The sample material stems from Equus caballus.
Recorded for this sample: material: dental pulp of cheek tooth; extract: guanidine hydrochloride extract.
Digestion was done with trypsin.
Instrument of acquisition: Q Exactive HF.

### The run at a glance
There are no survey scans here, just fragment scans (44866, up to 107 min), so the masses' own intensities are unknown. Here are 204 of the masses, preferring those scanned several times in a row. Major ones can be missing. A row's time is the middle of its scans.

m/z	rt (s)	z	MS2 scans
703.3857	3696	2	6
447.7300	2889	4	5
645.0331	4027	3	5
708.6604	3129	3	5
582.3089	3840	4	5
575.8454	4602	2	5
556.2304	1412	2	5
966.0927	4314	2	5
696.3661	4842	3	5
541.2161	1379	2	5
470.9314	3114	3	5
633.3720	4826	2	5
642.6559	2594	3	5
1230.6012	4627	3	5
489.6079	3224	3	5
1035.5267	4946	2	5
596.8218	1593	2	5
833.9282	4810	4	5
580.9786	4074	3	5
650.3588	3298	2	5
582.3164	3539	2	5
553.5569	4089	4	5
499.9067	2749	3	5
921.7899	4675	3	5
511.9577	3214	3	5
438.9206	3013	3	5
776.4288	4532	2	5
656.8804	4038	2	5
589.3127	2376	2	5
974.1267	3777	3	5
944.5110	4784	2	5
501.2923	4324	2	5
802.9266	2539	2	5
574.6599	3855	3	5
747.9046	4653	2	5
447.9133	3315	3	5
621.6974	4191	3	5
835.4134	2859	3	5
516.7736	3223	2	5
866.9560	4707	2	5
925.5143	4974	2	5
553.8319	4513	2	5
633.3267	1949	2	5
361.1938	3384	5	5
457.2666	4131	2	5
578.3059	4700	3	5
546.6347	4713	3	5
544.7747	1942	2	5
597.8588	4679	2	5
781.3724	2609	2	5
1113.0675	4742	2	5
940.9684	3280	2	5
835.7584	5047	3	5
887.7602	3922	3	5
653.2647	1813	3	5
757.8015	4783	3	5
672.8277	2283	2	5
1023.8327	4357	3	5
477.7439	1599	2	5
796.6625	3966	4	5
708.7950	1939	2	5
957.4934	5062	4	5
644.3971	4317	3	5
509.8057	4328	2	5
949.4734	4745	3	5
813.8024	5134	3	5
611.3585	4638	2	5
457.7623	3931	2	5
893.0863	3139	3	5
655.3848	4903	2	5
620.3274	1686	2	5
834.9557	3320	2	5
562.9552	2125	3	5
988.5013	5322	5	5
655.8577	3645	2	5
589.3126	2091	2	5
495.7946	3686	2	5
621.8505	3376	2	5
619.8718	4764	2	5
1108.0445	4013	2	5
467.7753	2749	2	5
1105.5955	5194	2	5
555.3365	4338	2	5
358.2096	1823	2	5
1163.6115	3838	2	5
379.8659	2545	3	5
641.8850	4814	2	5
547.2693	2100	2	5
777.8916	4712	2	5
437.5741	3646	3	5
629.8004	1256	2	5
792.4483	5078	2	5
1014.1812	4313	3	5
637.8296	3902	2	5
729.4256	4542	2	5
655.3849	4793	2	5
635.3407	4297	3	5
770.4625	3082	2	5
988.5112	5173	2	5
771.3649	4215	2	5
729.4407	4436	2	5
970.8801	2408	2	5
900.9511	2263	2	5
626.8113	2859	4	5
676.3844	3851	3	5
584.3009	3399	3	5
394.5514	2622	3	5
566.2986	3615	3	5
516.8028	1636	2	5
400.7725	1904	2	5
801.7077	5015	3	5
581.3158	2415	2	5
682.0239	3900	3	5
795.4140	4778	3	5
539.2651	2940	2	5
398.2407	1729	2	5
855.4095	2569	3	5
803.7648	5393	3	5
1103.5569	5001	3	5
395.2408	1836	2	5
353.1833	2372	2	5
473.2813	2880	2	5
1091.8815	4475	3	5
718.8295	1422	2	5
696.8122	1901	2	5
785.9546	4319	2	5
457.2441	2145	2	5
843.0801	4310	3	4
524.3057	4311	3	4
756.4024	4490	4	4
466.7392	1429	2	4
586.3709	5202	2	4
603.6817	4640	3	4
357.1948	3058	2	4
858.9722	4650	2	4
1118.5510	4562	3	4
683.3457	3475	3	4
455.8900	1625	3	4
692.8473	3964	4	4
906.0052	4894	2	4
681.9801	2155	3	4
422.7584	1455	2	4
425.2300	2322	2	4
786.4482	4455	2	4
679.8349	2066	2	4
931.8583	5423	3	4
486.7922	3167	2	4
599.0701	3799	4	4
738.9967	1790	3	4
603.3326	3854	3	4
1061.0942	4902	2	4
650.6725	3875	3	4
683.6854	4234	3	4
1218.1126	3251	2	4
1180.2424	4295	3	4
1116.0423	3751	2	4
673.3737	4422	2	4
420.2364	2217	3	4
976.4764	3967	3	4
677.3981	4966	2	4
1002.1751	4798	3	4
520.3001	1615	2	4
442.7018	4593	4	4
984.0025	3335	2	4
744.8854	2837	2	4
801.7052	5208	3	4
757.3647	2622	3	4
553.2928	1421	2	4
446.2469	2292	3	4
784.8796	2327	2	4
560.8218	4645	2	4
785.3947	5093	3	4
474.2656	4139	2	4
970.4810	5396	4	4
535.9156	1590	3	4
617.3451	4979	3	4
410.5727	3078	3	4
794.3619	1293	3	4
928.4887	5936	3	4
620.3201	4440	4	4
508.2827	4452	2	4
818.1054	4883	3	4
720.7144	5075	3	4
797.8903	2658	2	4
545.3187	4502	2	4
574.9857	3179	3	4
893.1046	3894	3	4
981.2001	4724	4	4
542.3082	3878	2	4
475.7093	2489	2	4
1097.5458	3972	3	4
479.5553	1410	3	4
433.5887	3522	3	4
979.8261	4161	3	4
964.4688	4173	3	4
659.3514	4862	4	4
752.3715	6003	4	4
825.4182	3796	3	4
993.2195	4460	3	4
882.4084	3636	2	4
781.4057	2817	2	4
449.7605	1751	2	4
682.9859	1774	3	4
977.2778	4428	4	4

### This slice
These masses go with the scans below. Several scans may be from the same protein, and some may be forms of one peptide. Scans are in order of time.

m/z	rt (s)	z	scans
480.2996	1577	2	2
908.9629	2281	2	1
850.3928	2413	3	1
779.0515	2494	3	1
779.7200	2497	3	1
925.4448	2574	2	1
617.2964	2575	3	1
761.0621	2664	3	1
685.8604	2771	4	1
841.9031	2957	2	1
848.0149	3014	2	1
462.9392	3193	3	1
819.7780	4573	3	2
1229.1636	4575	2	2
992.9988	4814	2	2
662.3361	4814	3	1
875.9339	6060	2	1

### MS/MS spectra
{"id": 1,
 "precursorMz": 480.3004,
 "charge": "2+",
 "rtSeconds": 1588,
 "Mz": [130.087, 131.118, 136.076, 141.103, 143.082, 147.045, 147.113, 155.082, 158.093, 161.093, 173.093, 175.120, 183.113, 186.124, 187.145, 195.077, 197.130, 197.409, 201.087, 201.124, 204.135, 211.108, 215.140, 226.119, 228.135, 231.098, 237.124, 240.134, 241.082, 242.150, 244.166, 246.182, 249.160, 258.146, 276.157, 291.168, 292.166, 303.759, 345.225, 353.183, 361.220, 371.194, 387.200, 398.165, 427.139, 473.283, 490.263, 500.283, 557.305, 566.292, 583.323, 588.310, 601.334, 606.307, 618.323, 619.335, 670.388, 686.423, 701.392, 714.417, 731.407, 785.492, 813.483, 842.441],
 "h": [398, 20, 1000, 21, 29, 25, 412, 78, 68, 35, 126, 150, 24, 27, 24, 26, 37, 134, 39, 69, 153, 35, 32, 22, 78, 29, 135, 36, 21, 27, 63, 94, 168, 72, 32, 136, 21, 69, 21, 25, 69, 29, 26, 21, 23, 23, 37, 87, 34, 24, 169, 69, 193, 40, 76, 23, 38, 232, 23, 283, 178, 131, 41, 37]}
Peak labels:
  147.113 y1 +K
  246.182 y2 +V
  387.200 b3 +RTE
  500.283 b4 +I
  601.334 b5 +T
  714.417 b6 +L
  813.483 b7 +V
  130.087 y1-17
  583.323 b5-18
  292.166 b5-18^2+
  686.423 a6
  785.492 a7
Interpretation: RTEITLVK
Est. probability: 0.95
Next best: none found
Source protein: Septin 9 (SEPTIN9, A0A3Q2I0C5)

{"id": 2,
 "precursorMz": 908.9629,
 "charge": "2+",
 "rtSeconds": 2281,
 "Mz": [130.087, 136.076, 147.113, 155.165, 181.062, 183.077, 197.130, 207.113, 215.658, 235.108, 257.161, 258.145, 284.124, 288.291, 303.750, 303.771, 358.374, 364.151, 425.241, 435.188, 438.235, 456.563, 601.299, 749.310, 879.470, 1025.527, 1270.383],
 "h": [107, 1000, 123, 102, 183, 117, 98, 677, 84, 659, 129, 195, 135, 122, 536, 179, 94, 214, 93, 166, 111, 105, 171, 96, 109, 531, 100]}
Peak labels:
  147.113 y1 +K
  438.235 y3 +YQ
  601.299 y4 +Y
  1025.527 y8
  235.108 b2 +AY
  364.151 b3 +E
  435.188 b4 +A
  130.087 y1-17
  257.161 y2-18
  258.145 y2-17
  207.113 a2
  197.130 int PV
  425.241 int PVLD
  136.076 Y immonium
Interpretation: AYEAQTKPVLDYYQK
Est. probability: 0.99
Next best: none found
Source protein: a variant or close relative of GTP:AMP phosphotransferase AK3, mitochondrial (AK3, A0A5F5PGT1)

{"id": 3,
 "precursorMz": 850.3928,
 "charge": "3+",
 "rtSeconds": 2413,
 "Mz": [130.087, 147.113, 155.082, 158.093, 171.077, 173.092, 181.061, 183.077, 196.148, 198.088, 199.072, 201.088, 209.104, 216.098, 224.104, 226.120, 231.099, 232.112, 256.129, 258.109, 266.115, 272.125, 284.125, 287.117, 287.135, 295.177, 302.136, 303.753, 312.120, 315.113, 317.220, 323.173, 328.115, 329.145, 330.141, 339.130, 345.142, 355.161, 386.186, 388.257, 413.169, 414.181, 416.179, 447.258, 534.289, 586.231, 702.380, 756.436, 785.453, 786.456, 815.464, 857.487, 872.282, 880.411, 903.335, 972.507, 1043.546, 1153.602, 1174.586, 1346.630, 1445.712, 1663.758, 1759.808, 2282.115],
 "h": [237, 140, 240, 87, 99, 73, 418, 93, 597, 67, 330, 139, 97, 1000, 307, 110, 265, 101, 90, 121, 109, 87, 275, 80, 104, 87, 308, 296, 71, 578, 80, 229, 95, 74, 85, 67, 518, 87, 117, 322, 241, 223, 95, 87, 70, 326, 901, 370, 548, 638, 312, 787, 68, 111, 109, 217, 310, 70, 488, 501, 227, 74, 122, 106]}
Peak labels:
  147.113 y1 +K
  317.220 y3 +GL
  388.257 y4 +A
  756.436 y7 +PRD
  857.487 y8 +T
  972.507 y9 +D
  1043.546 y10 +A
  1174.586 y11 +M
  1346.630 y13 +GD
  1445.712 y14 +V
  1759.808 y17 +PGC(cam)
  880.411 y17^2+
  216.098 b2 +SQ
  345.142 b3 +E
  416.179 b4 +A
  130.087 y1-17
  198.088 b2-18
  199.072 b2-17
  328.115 b3-17
  226.120 int APG
  272.125 int EAA
  284.125 int EAT-18
  302.136 int EAT
  315.113 int PGC(cam)
  329.145 int QEA
  414.181 int PGC(cam)V
  586.231 int PGC(cam)VGD
Interpretation: SQEATEAAPGC(cam)VGDMADTPRDAGLK as its M+2 isotope
Est. probability: 0.99
Next best: none found
Source protein: Septin 9 (SEPTIN9, A0A3Q2I0C5)

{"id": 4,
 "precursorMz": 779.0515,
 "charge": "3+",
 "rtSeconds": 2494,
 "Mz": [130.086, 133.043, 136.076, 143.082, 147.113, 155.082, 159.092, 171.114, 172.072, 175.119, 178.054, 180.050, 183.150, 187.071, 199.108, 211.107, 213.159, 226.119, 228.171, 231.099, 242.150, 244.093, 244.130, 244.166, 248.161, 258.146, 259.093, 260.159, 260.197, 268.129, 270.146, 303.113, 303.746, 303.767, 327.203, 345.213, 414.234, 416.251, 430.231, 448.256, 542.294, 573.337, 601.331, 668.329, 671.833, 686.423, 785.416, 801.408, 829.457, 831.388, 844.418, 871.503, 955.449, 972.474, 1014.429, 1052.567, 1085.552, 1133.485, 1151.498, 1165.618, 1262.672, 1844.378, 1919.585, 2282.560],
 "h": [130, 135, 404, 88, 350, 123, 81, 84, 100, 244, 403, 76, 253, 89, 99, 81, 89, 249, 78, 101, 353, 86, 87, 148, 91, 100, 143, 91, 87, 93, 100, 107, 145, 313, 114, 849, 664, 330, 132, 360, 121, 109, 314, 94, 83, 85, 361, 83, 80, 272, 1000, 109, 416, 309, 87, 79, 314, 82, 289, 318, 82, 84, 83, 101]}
Peak labels:
  147.113 y1 +K
  248.161 y2 +T
  345.213 y3 +P
  416.251 y4 +A
  601.331 y6 +GQ
  844.418 y9 +GGE
  972.474 y10 +Q
  1085.552 y11 +L
  259.093 b2 +EE
  1151.498 b10
  130.086 y1-17
  327.203 y3-18
  955.449 y10-17
  668.329 b6-18
  831.388 b7-18
  1133.485 b10-18
  231.099 a2
  171.114 int PT-28
  172.072 int GN
  187.071 int GE
  199.108 int PT
  213.159 int VL
  228.171 int VK
  242.150 int LQ
  244.093 int GGE
  258.146 int KE
  270.146 int APT
  303.113 int MGN
  136.076 Y immonium
Interpretation: EEVKEAYMGNVLQGGEGQAPTK
Est. probability: 0.90
Next best: none found
Source protein: Acetyl-CoA acetyltransferase, mitochondrial (ACAT1, F7CE45)

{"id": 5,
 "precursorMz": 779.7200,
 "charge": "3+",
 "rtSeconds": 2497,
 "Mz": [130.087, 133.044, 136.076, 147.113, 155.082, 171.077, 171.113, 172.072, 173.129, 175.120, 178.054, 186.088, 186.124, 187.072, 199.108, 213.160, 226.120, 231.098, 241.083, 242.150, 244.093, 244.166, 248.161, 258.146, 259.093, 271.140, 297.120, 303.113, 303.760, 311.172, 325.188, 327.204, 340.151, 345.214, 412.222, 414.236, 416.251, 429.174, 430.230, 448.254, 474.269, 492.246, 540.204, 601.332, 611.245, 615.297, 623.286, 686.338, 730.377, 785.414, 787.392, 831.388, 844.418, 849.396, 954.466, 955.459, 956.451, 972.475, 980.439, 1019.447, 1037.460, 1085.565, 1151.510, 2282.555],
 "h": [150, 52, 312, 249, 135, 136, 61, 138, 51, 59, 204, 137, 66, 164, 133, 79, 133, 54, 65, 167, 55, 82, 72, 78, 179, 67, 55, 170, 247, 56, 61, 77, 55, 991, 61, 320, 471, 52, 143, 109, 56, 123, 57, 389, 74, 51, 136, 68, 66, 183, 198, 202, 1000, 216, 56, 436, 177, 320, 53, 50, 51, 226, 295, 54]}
Peak labels:
  147.113 y1 +K
  248.161 y2 +T
  345.214 y3 +P
  416.251 y4 +A
  601.332 y6 +GQ
  730.377 y7 +E
  787.392 y8 +G
  844.418 y9 +G
  972.475 y10 +Q
  1085.565 y11 +L
  259.093 b2 +EE
  615.297 b5 +VKE
  686.338 b6 +A
  849.396 b7 +Y
  980.439 b8 +M
  1037.460 b9 +G
  1151.510 b10 +N
  130.087 y1-17
  327.204 y3-18
  954.466 y10-18
  955.459 y10-17
  241.083 b2-18
  340.151 b3-18
  831.388 b7-18
  1019.447 b9-18
  231.098 a2
  171.113 int PT-28
  172.072 int GN
  186.088 int QG
  187.072 int GE
  199.108 int PT
  213.160 int VL
  242.150 int LQ
  244.093 int GGE
  258.146 int KE
  271.140 int GNV
  303.113 int MGN
  492.246 int KEAY
  136.076 Y immonium
Interpretation: EEVKEAYMGNVLQGGEGQAPTK as its M+2 isotope
Est. probability: 0.99
Next best: none found
Source protein: Acetyl-CoA acetyltransferase, mitochondrial (ACAT1, F7CE45)

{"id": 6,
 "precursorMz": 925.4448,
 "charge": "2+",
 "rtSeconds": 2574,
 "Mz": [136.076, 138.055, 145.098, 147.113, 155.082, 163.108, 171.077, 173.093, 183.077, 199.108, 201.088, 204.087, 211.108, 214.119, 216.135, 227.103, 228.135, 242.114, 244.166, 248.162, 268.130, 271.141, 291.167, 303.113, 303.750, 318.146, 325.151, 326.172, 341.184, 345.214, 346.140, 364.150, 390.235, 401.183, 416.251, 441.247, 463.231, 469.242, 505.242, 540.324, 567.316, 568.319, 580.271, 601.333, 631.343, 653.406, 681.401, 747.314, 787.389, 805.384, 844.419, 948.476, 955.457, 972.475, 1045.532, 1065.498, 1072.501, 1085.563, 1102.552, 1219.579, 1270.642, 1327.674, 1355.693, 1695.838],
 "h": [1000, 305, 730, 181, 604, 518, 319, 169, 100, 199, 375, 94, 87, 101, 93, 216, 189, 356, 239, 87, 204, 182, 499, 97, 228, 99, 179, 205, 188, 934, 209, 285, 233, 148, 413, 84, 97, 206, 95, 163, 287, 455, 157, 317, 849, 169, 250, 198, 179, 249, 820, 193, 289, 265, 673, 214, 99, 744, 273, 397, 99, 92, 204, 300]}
Compared with scan 4, the neutral mass is about 485.26 Da lighter. The peaks in common include scan 4's y1, y2, y3, y4, y6, y9, y10 and y11.
Peak labels:
  147.113 y1 +K
  248.162 y2 +T
  345.214 y3 +P
  416.251 y4 +A
  601.333 y6 +GQ
  787.389 y8 +GE
  844.419 y9 +G
  972.475 y10 +Q
  1085.563 y11 +L
  1355.693 y14 +GNV
  201.088 b2 +EA
  364.150 b3 +Y
  955.457 y10-17
  183.077 b2-18
  346.140 b3-18
  747.314 b7-18
  173.093 a2
  271.141 int GNV
  303.113 int MGN
  136.076 Y immonium
Interpretation: EAYMGNVLQGGEGQAPTK
Est. probability: 0.99
Next best: none found
Source protein: Acetyl-CoA acetyltransferase, mitochondrial (ACAT1, F7CE45)

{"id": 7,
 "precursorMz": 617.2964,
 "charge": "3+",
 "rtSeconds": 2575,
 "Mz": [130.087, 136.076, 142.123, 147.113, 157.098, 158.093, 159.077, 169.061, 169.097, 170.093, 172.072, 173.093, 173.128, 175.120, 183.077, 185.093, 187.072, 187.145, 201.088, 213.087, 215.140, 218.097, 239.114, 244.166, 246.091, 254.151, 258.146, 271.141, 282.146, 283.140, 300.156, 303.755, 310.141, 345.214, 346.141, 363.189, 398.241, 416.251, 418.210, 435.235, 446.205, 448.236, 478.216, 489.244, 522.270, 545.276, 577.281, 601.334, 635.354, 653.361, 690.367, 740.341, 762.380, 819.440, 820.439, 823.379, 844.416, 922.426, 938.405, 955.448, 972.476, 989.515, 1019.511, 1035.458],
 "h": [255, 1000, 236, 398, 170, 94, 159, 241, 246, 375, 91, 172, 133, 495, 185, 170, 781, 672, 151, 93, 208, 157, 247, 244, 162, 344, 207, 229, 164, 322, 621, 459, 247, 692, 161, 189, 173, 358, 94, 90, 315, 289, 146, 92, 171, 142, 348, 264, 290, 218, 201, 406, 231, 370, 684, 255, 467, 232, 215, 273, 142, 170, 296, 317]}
Same neutral mass as scan 6, in a different charge state and at about the same time. The peaks in common include scan 6's b2, y1, y3, y4, y6, y9 and y10.
Peak labels:
  147.113 y1 +K
  345.214 y3 +PT
  416.251 y4 +A
  601.334 y6 +GQ
  844.416 y9 +GGE
  972.476 y10 +Q
  201.088 b2 +EA
  130.087 y1-17
  398.241 y4-18
  955.448 y10-17
  183.077 b2-18
  346.141 b3-18
  173.093 a2
  271.141 int GNV
  136.076 Y immonium
Interpretation: EAYMGNVLQGGEGQAPTK
Est. probability: 0.90
Next best: none found
Source protein: Acetyl-CoA acetyltransferase, mitochondrial (ACAT1, F7CE45)
Probable second peptide in the scan: LTHTSLPPDM(ox)YEC(cam)LR, 3+, precursor 616.96. Ions: y1 175.120, b2 215.140, y3 448.236, y4 577.281, b6 653.361, y5 740.341

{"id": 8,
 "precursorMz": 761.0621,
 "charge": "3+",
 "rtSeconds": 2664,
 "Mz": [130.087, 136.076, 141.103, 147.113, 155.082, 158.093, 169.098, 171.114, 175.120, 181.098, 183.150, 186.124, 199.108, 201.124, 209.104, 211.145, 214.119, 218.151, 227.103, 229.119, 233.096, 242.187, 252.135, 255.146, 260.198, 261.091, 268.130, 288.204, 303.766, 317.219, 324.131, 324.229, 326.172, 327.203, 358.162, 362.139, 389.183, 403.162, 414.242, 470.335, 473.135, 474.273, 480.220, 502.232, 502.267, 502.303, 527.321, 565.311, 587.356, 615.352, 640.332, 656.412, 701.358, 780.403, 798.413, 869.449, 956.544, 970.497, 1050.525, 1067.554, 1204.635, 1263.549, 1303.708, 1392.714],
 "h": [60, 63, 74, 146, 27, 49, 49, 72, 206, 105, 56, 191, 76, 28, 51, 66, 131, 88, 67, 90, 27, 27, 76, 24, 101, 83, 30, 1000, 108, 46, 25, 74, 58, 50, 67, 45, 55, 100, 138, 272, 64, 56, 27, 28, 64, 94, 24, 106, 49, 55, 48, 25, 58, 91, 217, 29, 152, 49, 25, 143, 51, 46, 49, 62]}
Peak labels:
  175.120 y1 +R
  414.242 y4 +AAP
  701.358 y7 +TAD
  798.413 y8 +P
  869.449 y9 +A
  970.497 y10 +T
  1067.554 y11 +P
  1392.714 y14 +PEV
  261.091 b2 +ME
  362.139 b3 +T
  158.093 y1-17
  255.146 y2-17
  780.403 y8-18
  1050.525 y11-17
  233.096 a2
  326.172 int PEV
  527.321 int PTSKI
Interpretation: METPTSKIPEVPTAPTADAAPR as its M+1 isotope
Est. probability: 0.90
Next best: none found
Source protein: Septin 9 (SEPTIN9, A0A3Q2I0C5)

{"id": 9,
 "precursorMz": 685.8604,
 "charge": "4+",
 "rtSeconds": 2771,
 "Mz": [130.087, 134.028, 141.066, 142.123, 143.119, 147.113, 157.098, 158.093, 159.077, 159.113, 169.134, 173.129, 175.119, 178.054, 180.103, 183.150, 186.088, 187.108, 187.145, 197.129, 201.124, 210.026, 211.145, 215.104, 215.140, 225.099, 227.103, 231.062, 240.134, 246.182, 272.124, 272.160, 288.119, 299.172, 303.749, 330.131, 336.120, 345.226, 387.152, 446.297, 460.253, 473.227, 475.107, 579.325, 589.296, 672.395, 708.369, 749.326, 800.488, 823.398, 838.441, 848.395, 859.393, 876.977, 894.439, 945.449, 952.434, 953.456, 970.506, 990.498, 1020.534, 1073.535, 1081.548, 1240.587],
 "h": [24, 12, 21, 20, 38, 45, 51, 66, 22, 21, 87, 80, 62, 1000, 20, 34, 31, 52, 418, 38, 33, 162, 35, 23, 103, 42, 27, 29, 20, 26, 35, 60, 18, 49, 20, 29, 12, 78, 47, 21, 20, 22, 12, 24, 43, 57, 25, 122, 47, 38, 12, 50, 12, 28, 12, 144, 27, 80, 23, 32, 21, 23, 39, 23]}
Peak labels:
  147.113 y1 +K
  246.182 y2 +V
  173.129 y3^2+ +V
  446.297 y4 +T
  672.395 y6 +PE
  800.488 y7 +K
  876.977 y15^2+
  1020.534 y18^2+ +TGE
  215.140 b2 +TL
  272.160 b3 +G
  130.087 y1-17
  197.129 b2-18
  187.145 a2
  272.124 int GVD
  288.119 int TGE
  330.131 int VDD
  387.152 int GVDD
Interpretation: TLGVDDVTGEPLVQREDDKPETVVK as its M+1 isotope
Est. probability: 0.90
Next best: none found
Source protein: GTP:AMP phosphotransferase AK3, mitochondrial (AK3, A0A5F5PGT1)

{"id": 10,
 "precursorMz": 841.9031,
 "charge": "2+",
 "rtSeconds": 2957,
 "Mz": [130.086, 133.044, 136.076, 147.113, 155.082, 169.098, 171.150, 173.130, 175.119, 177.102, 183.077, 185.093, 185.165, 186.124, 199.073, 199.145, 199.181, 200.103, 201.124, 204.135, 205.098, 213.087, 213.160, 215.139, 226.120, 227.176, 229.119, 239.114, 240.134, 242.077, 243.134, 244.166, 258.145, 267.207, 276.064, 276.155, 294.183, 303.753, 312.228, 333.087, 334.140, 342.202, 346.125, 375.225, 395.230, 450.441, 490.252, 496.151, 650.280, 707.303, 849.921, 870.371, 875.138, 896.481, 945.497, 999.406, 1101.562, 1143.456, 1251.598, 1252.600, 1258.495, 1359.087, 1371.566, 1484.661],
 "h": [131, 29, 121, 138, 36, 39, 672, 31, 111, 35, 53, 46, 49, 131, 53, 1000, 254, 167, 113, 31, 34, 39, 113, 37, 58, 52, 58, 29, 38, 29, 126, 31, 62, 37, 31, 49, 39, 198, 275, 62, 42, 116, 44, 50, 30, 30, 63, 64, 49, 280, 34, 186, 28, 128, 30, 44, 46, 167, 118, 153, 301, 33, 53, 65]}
Peak labels:
  147.113 y1 +K
  276.155 y2 +E
  375.225 y3 +V
  490.252 y4 +D
  650.280 y5 +C(cam)
  707.303 y6 +G
  870.371 y7 +Y
  999.406 y8 +E
  1143.456 y10 +GS
  1258.495 y11 +D
  1371.566 y12 +L
  1484.661 y13 +L
  199.145 b2 +VV
  312.228 b3 +L
  130.086 y1-17
  258.145 y2-18
  171.150 a2
  185.165 int VL-28
  199.181 int LL-28
  201.124 int LD-28
  213.160 int VL
  227.176 int LL
  229.119 int LD
  276.064 int C(cam)D
  333.087 int GC(cam)D
  342.202 int LLD
  496.151 int YGC(cam)D
  133.044 C(cam) immonium
  136.076 Y immonium
Interpretation: VVLLDGSEYGC(cam)DVEK
Est. probability: 0.99
Next best: none found
Source protein: Protein 4.1 (EPB41L3, F7DW93)

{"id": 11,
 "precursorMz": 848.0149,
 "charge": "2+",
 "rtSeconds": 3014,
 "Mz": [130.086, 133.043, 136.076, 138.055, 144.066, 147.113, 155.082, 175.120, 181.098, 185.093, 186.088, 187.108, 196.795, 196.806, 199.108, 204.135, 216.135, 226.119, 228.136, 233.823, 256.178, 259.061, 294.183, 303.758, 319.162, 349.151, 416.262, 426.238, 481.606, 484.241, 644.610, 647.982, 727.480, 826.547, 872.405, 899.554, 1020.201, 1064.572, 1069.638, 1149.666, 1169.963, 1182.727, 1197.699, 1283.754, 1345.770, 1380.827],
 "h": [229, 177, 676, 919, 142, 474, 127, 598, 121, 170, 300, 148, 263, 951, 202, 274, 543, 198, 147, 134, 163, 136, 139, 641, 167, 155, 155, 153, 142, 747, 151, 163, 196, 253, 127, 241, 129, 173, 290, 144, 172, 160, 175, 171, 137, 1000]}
Peak labels:
  175.120 y1 +R
  416.262 y4 +GAI
  727.480 y7 +VIV
  826.547 y8 +V
  1069.638 y10 +NE
  1182.727 y11 +L
  1283.754 y12 +T
  1380.827 y13 +P
  187.108 b2 +VS
  426.238 b8-18^2+
  228.136 int VGA
Interpretation: VSKPTLNEVVIVGAIR
Est. probability: 0.99
Next best: none found
Source protein: Acetyl-CoA acetyltransferase, mitochondrial (ACAT1, F7CE45)

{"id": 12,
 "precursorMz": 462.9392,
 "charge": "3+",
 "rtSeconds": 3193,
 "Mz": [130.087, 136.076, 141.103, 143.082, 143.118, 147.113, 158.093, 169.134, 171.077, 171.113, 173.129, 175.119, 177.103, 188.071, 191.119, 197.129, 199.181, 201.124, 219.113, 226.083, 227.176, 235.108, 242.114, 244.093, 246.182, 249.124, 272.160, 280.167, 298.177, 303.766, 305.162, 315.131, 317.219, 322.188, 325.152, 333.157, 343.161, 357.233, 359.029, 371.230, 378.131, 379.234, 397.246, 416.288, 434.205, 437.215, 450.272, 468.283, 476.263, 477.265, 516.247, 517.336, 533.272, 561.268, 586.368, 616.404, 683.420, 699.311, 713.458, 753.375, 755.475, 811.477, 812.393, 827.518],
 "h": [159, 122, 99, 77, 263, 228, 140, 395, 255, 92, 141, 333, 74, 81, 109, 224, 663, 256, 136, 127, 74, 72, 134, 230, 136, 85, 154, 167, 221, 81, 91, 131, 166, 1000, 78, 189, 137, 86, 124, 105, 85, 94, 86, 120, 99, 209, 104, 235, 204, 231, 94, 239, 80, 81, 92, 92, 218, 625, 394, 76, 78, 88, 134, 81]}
Peak labels:
  147.113 y1 +K
  246.182 y2 +V
  317.219 y3 +A
  416.288 y4 +V
  517.336 y5 +T
  616.404 y6 +V
  713.458 y7 +P
  357.233 y7^2+
  219.113 b2 +FA
  333.157 b3 +N
  561.268 b5 +EV
  130.087 y1-17
  191.119 a2
  305.162 a3
  533.272 a5
Interpretation: FANEVIPVTVAVK
Est. probability: 0.99
Next best: none found
Source protein: Acetyl-CoA acetyltransferase, mitochondrial (ACAT1, F7CE45)

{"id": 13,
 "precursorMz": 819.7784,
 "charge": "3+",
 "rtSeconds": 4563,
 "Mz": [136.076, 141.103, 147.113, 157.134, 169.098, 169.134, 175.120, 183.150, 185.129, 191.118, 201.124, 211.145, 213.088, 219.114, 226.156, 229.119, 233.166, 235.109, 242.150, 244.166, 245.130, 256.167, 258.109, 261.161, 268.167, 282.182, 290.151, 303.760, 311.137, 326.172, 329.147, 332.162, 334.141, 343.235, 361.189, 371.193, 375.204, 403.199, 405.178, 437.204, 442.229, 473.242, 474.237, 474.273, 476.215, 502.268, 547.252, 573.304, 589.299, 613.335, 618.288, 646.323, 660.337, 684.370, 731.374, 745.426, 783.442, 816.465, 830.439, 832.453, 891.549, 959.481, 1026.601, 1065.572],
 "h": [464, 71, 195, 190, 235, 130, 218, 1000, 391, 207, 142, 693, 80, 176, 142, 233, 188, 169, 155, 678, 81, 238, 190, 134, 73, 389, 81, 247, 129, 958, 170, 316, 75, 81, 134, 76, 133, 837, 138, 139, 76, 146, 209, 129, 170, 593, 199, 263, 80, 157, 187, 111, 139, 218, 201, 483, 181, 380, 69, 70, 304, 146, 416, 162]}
Peak labels:
  147.113 y1 +K
  244.166 y2 +P
  343.235 y3 +V
  745.426 y7
  816.465 y8 +A
  1026.601 y10 +PI
  185.129 b2 +IA
  256.167 b3 +A
  474.273 b5 +FA
  589.299 b6 +D
  660.337 b7 +A
  731.374 b8 +A
  830.439 b9 +V
  959.481 b10 +E
  226.156 y2-18
  157.134 a2
  242.150 int AAV
  258.109 int ADA
  268.167 int AVP
  282.182 int PIA
  290.151 int AAF
  326.172 int VEP
  329.147 int ADAA
  332.162 int PAY
  334.141 int FAD
  361.189 int AAFA
  371.193 int AAVE
  403.199 int APAY
  405.178 int AFAD
  473.242 int PIDF
  502.268 int PAYAV
  613.335 int PIAPAY
  136.076 Y immonium
Interpretation: IAAFADAAVEPIDFPIAPAYAVPK
Est. probability: 0.99
Next best: none found
Source protein: Acetyl-CoA acetyltransferase, mitochondrial (ACAT1, F7CE45)

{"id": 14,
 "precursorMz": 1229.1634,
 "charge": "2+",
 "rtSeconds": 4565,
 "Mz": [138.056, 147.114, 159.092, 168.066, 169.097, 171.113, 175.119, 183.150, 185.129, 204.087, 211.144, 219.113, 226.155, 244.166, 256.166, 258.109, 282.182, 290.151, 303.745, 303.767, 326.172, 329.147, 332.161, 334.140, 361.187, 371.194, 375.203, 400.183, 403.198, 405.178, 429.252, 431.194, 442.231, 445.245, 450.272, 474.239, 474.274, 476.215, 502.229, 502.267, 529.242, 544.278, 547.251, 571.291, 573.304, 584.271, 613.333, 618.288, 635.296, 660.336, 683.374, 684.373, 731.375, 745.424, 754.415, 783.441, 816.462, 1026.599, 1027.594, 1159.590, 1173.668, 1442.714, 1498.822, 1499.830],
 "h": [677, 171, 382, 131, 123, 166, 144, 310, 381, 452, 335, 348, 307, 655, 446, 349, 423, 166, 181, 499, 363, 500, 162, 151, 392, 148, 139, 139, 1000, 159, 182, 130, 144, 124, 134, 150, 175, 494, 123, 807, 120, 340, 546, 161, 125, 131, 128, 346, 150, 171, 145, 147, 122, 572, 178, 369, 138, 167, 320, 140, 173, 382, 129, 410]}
Same neutral mass as scan 13, at another charge and at about the same time. Shared peaks include that scan's b5, b7, b8, y1, y2, y7, y8 and y10.
Peak labels:
  147.114 y1 +K
  244.166 y2 +P
  745.424 y7
  816.462 y8 +A
  1026.599 y10 +PI
  1173.668 y11 +F
  1498.822 y14 +PID
  185.129 b2 +IA
  256.166 b3 +A
  474.274 b5 +FA
  660.336 b7 +DA
  731.375 b8 +A
  226.155 y2-18
  571.291 b6-18
Interpretation: IAAFADAAVEPIDFPIAPAYAVPK
Est. probability: 0.99
Next best: none found
Source protein: Acetyl-CoA acetyltransferase, mitochondrial (ACAT1, F7CE45)

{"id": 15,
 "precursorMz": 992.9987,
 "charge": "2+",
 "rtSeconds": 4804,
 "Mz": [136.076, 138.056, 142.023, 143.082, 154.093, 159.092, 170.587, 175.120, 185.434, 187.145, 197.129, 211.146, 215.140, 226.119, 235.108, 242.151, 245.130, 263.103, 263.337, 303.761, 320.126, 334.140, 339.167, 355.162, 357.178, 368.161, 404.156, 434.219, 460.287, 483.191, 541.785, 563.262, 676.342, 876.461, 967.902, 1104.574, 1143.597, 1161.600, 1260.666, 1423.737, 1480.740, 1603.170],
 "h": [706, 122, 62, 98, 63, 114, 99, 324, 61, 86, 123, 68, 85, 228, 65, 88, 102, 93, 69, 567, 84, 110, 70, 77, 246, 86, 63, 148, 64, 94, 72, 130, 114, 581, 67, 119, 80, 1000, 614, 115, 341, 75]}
Peak labels:
  175.120 y1 +R
  434.219 y3 +QM
  563.262 y4 +E
  676.342 y5 +L
  876.461 y7 +SI
  1104.574 y9 +ID
  1161.600 y10 +G
  1260.666 y11 +V
  1423.737 y12 +Y
  1480.740 y13 +G
  143.082 b2 +AA
  242.151 b3 +V
  357.178 b4 +D
  1143.597 y10-18
  339.167 b4-18
  235.108 int DF-28
  263.103 int DF
  320.126 int DFG
  368.161 int FGY
  483.191 int DFGY
  136.076 Y immonium
Interpretation: AAVDFGYVGIDSILEQMR as its M+1 isotope
Est. probability: 0.99
Next best: none found
Source protein: Septin 9 (SEPTIN9, A0A3Q2I0C5)

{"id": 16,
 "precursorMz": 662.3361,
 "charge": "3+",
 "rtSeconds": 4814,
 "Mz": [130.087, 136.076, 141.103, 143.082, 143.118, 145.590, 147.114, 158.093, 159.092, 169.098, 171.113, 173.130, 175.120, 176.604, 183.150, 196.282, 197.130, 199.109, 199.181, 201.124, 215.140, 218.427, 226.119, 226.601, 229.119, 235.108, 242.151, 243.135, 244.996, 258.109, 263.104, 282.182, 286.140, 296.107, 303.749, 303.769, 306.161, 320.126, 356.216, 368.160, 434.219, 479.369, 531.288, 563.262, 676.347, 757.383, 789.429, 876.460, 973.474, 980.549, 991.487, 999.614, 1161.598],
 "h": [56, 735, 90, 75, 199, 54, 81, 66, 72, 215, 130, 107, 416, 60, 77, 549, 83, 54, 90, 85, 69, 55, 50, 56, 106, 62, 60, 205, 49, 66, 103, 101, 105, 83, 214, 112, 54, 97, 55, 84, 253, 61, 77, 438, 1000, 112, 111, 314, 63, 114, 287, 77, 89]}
Peak labels:
  175.120 y1 +R
  306.161 y2 +M
  434.219 y3 +Q
  563.262 y4 +E
  676.347 y5 +L
  789.429 y6 +I
  876.460 y7 +S
  991.487 y8 +D
  1161.598 y10 +GI
  143.082 b2 +AA
  242.151 b3 +V
  158.093 y1-17
  973.474 y8-18
  143.118 int AV-28
  171.113 int AV
  173.130 int SI-28
  201.124 int SI
  215.140 int LE-28
  229.119 int ID
  235.108 int DF-28
  243.135 int LE
  258.109 int EQ
  263.104 int DF
  286.140 int AVD
  320.126 int DFG
  356.216 int ILE
  368.160 int FGY
  136.076 Y immonium
Interpretation: AAVDFGYVGIDSILEQMR as its M+1 isotope
Est. probability: 0.99
Next best: none found
Source protein: Septin 9 (SEPTIN9, A0A3Q2I0C5)

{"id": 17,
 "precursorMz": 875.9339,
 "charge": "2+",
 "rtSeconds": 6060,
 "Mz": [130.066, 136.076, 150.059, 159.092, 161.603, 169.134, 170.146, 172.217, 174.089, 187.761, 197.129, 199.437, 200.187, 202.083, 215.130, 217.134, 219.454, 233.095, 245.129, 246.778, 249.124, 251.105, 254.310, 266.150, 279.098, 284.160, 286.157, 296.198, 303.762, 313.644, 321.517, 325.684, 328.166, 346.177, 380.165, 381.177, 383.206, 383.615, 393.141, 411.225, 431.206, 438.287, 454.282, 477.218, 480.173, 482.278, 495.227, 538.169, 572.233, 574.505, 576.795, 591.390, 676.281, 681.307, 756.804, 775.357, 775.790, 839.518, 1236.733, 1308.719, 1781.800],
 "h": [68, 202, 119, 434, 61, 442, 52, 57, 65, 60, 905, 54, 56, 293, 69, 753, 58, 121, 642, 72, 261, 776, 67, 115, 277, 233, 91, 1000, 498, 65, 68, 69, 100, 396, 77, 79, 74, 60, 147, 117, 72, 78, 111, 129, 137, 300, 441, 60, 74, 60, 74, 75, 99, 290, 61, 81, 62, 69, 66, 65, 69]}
Peak labels:
  150.059 y1 +M
  251.105 y2 +T
  495.227 y4 +PF
  681.307 y5 +W
  279.098 b2 +DY
  393.141 b3 +N
  480.173 b4 +S
  775.357 b7 +PVV
  233.095 y2-18
  380.165 y3-18
  477.218 y4-18
  266.150 int SPV-18
  284.160 int SPV
  296.198 int PVV
  328.166 int PFT-18
  346.177 int PFT
  383.206 int VWP
  431.206 int WPF
  482.278 int PVVW
  591.390 int PVVPVV
  136.076 Y immonium
  159.092 W immonium
Interpretation: DYNSPVVPVVWPFTM
Est. probability: 0.99
Next best: none found
Source protein: Ubiquitin-like domain-containing protein (LOC100052508, F6T6A5)

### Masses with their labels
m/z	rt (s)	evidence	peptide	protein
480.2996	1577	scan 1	RTEITLVK	SEPTIN9
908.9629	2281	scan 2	AYEAQTKPVLDYYQK	a variant or close relative of AK3
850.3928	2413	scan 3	SQEATEAAPGC(cam)VGDMADTPRDAGLK as its M+2 isotope	SEPTIN9
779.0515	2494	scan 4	EEVKEAYMGNVLQGGEGQAPTK	ACAT1
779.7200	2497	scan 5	EEVKEAYMGNVLQGGEGQAPTK as its M+2 isotope	ACAT1
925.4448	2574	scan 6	EAYMGNVLQGGEGQAPTK	ACAT1
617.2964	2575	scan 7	EAYMGNVLQGGEGQAPTK	ACAT1
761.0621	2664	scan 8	METPTSKIPEVPTAPTADAAPR as its M+1 isotope	SEPTIN9
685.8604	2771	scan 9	TLGVDDVTGEPLVQREDDKPETVVK as its M+1 isotope	AK3
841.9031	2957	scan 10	VVLLDGSEYGC(cam)DVEK	EPB41L3
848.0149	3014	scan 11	VSKPTLNEVVIVGAIR	ACAT1
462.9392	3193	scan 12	FANEVIPVTVAVK	ACAT1
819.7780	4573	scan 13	IAAFADAAVEPIDFPIAPAYAVPK	ACAT1
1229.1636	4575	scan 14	IAAFADAAVEPIDFPIAPAYAVPK	ACAT1
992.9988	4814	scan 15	AAVDFGYVGIDSILEQMR as its M+1 isotope	SEPTIN9
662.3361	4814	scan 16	AAVDFGYVGIDSILEQMR as its M+1 isotope	SEPTIN9
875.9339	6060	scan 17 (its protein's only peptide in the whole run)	DYNSPVVPVVWPFTM	Ubiquitin-like domain-containing protein (F6T6A5) (rests on one peptide)

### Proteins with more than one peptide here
- Scans 1, 3, 8, 15 and 16: 4 peptides of Septin 9 (SEPTIN9, A0A3Q2I0C5). These scans cover residues 197-204, 213-234, 286-310 and 320-337 of its 634 residues.
- Scans 2 and 9: 2 peptides of GTP:AMP phosphotransferase AK3, mitochondrial (AK3, A0A5F5PGT1) or of its close relatives.
- Scans 4, 5, 6, 7, 11, 12, 13 and 14: 5 peptides of Acetyl-CoA acetyltransferase, mitochondrial (ACAT1, F7CE45). These scans cover residues 34-49, 84-105, 231-243 and 312-335 of its 427 residues.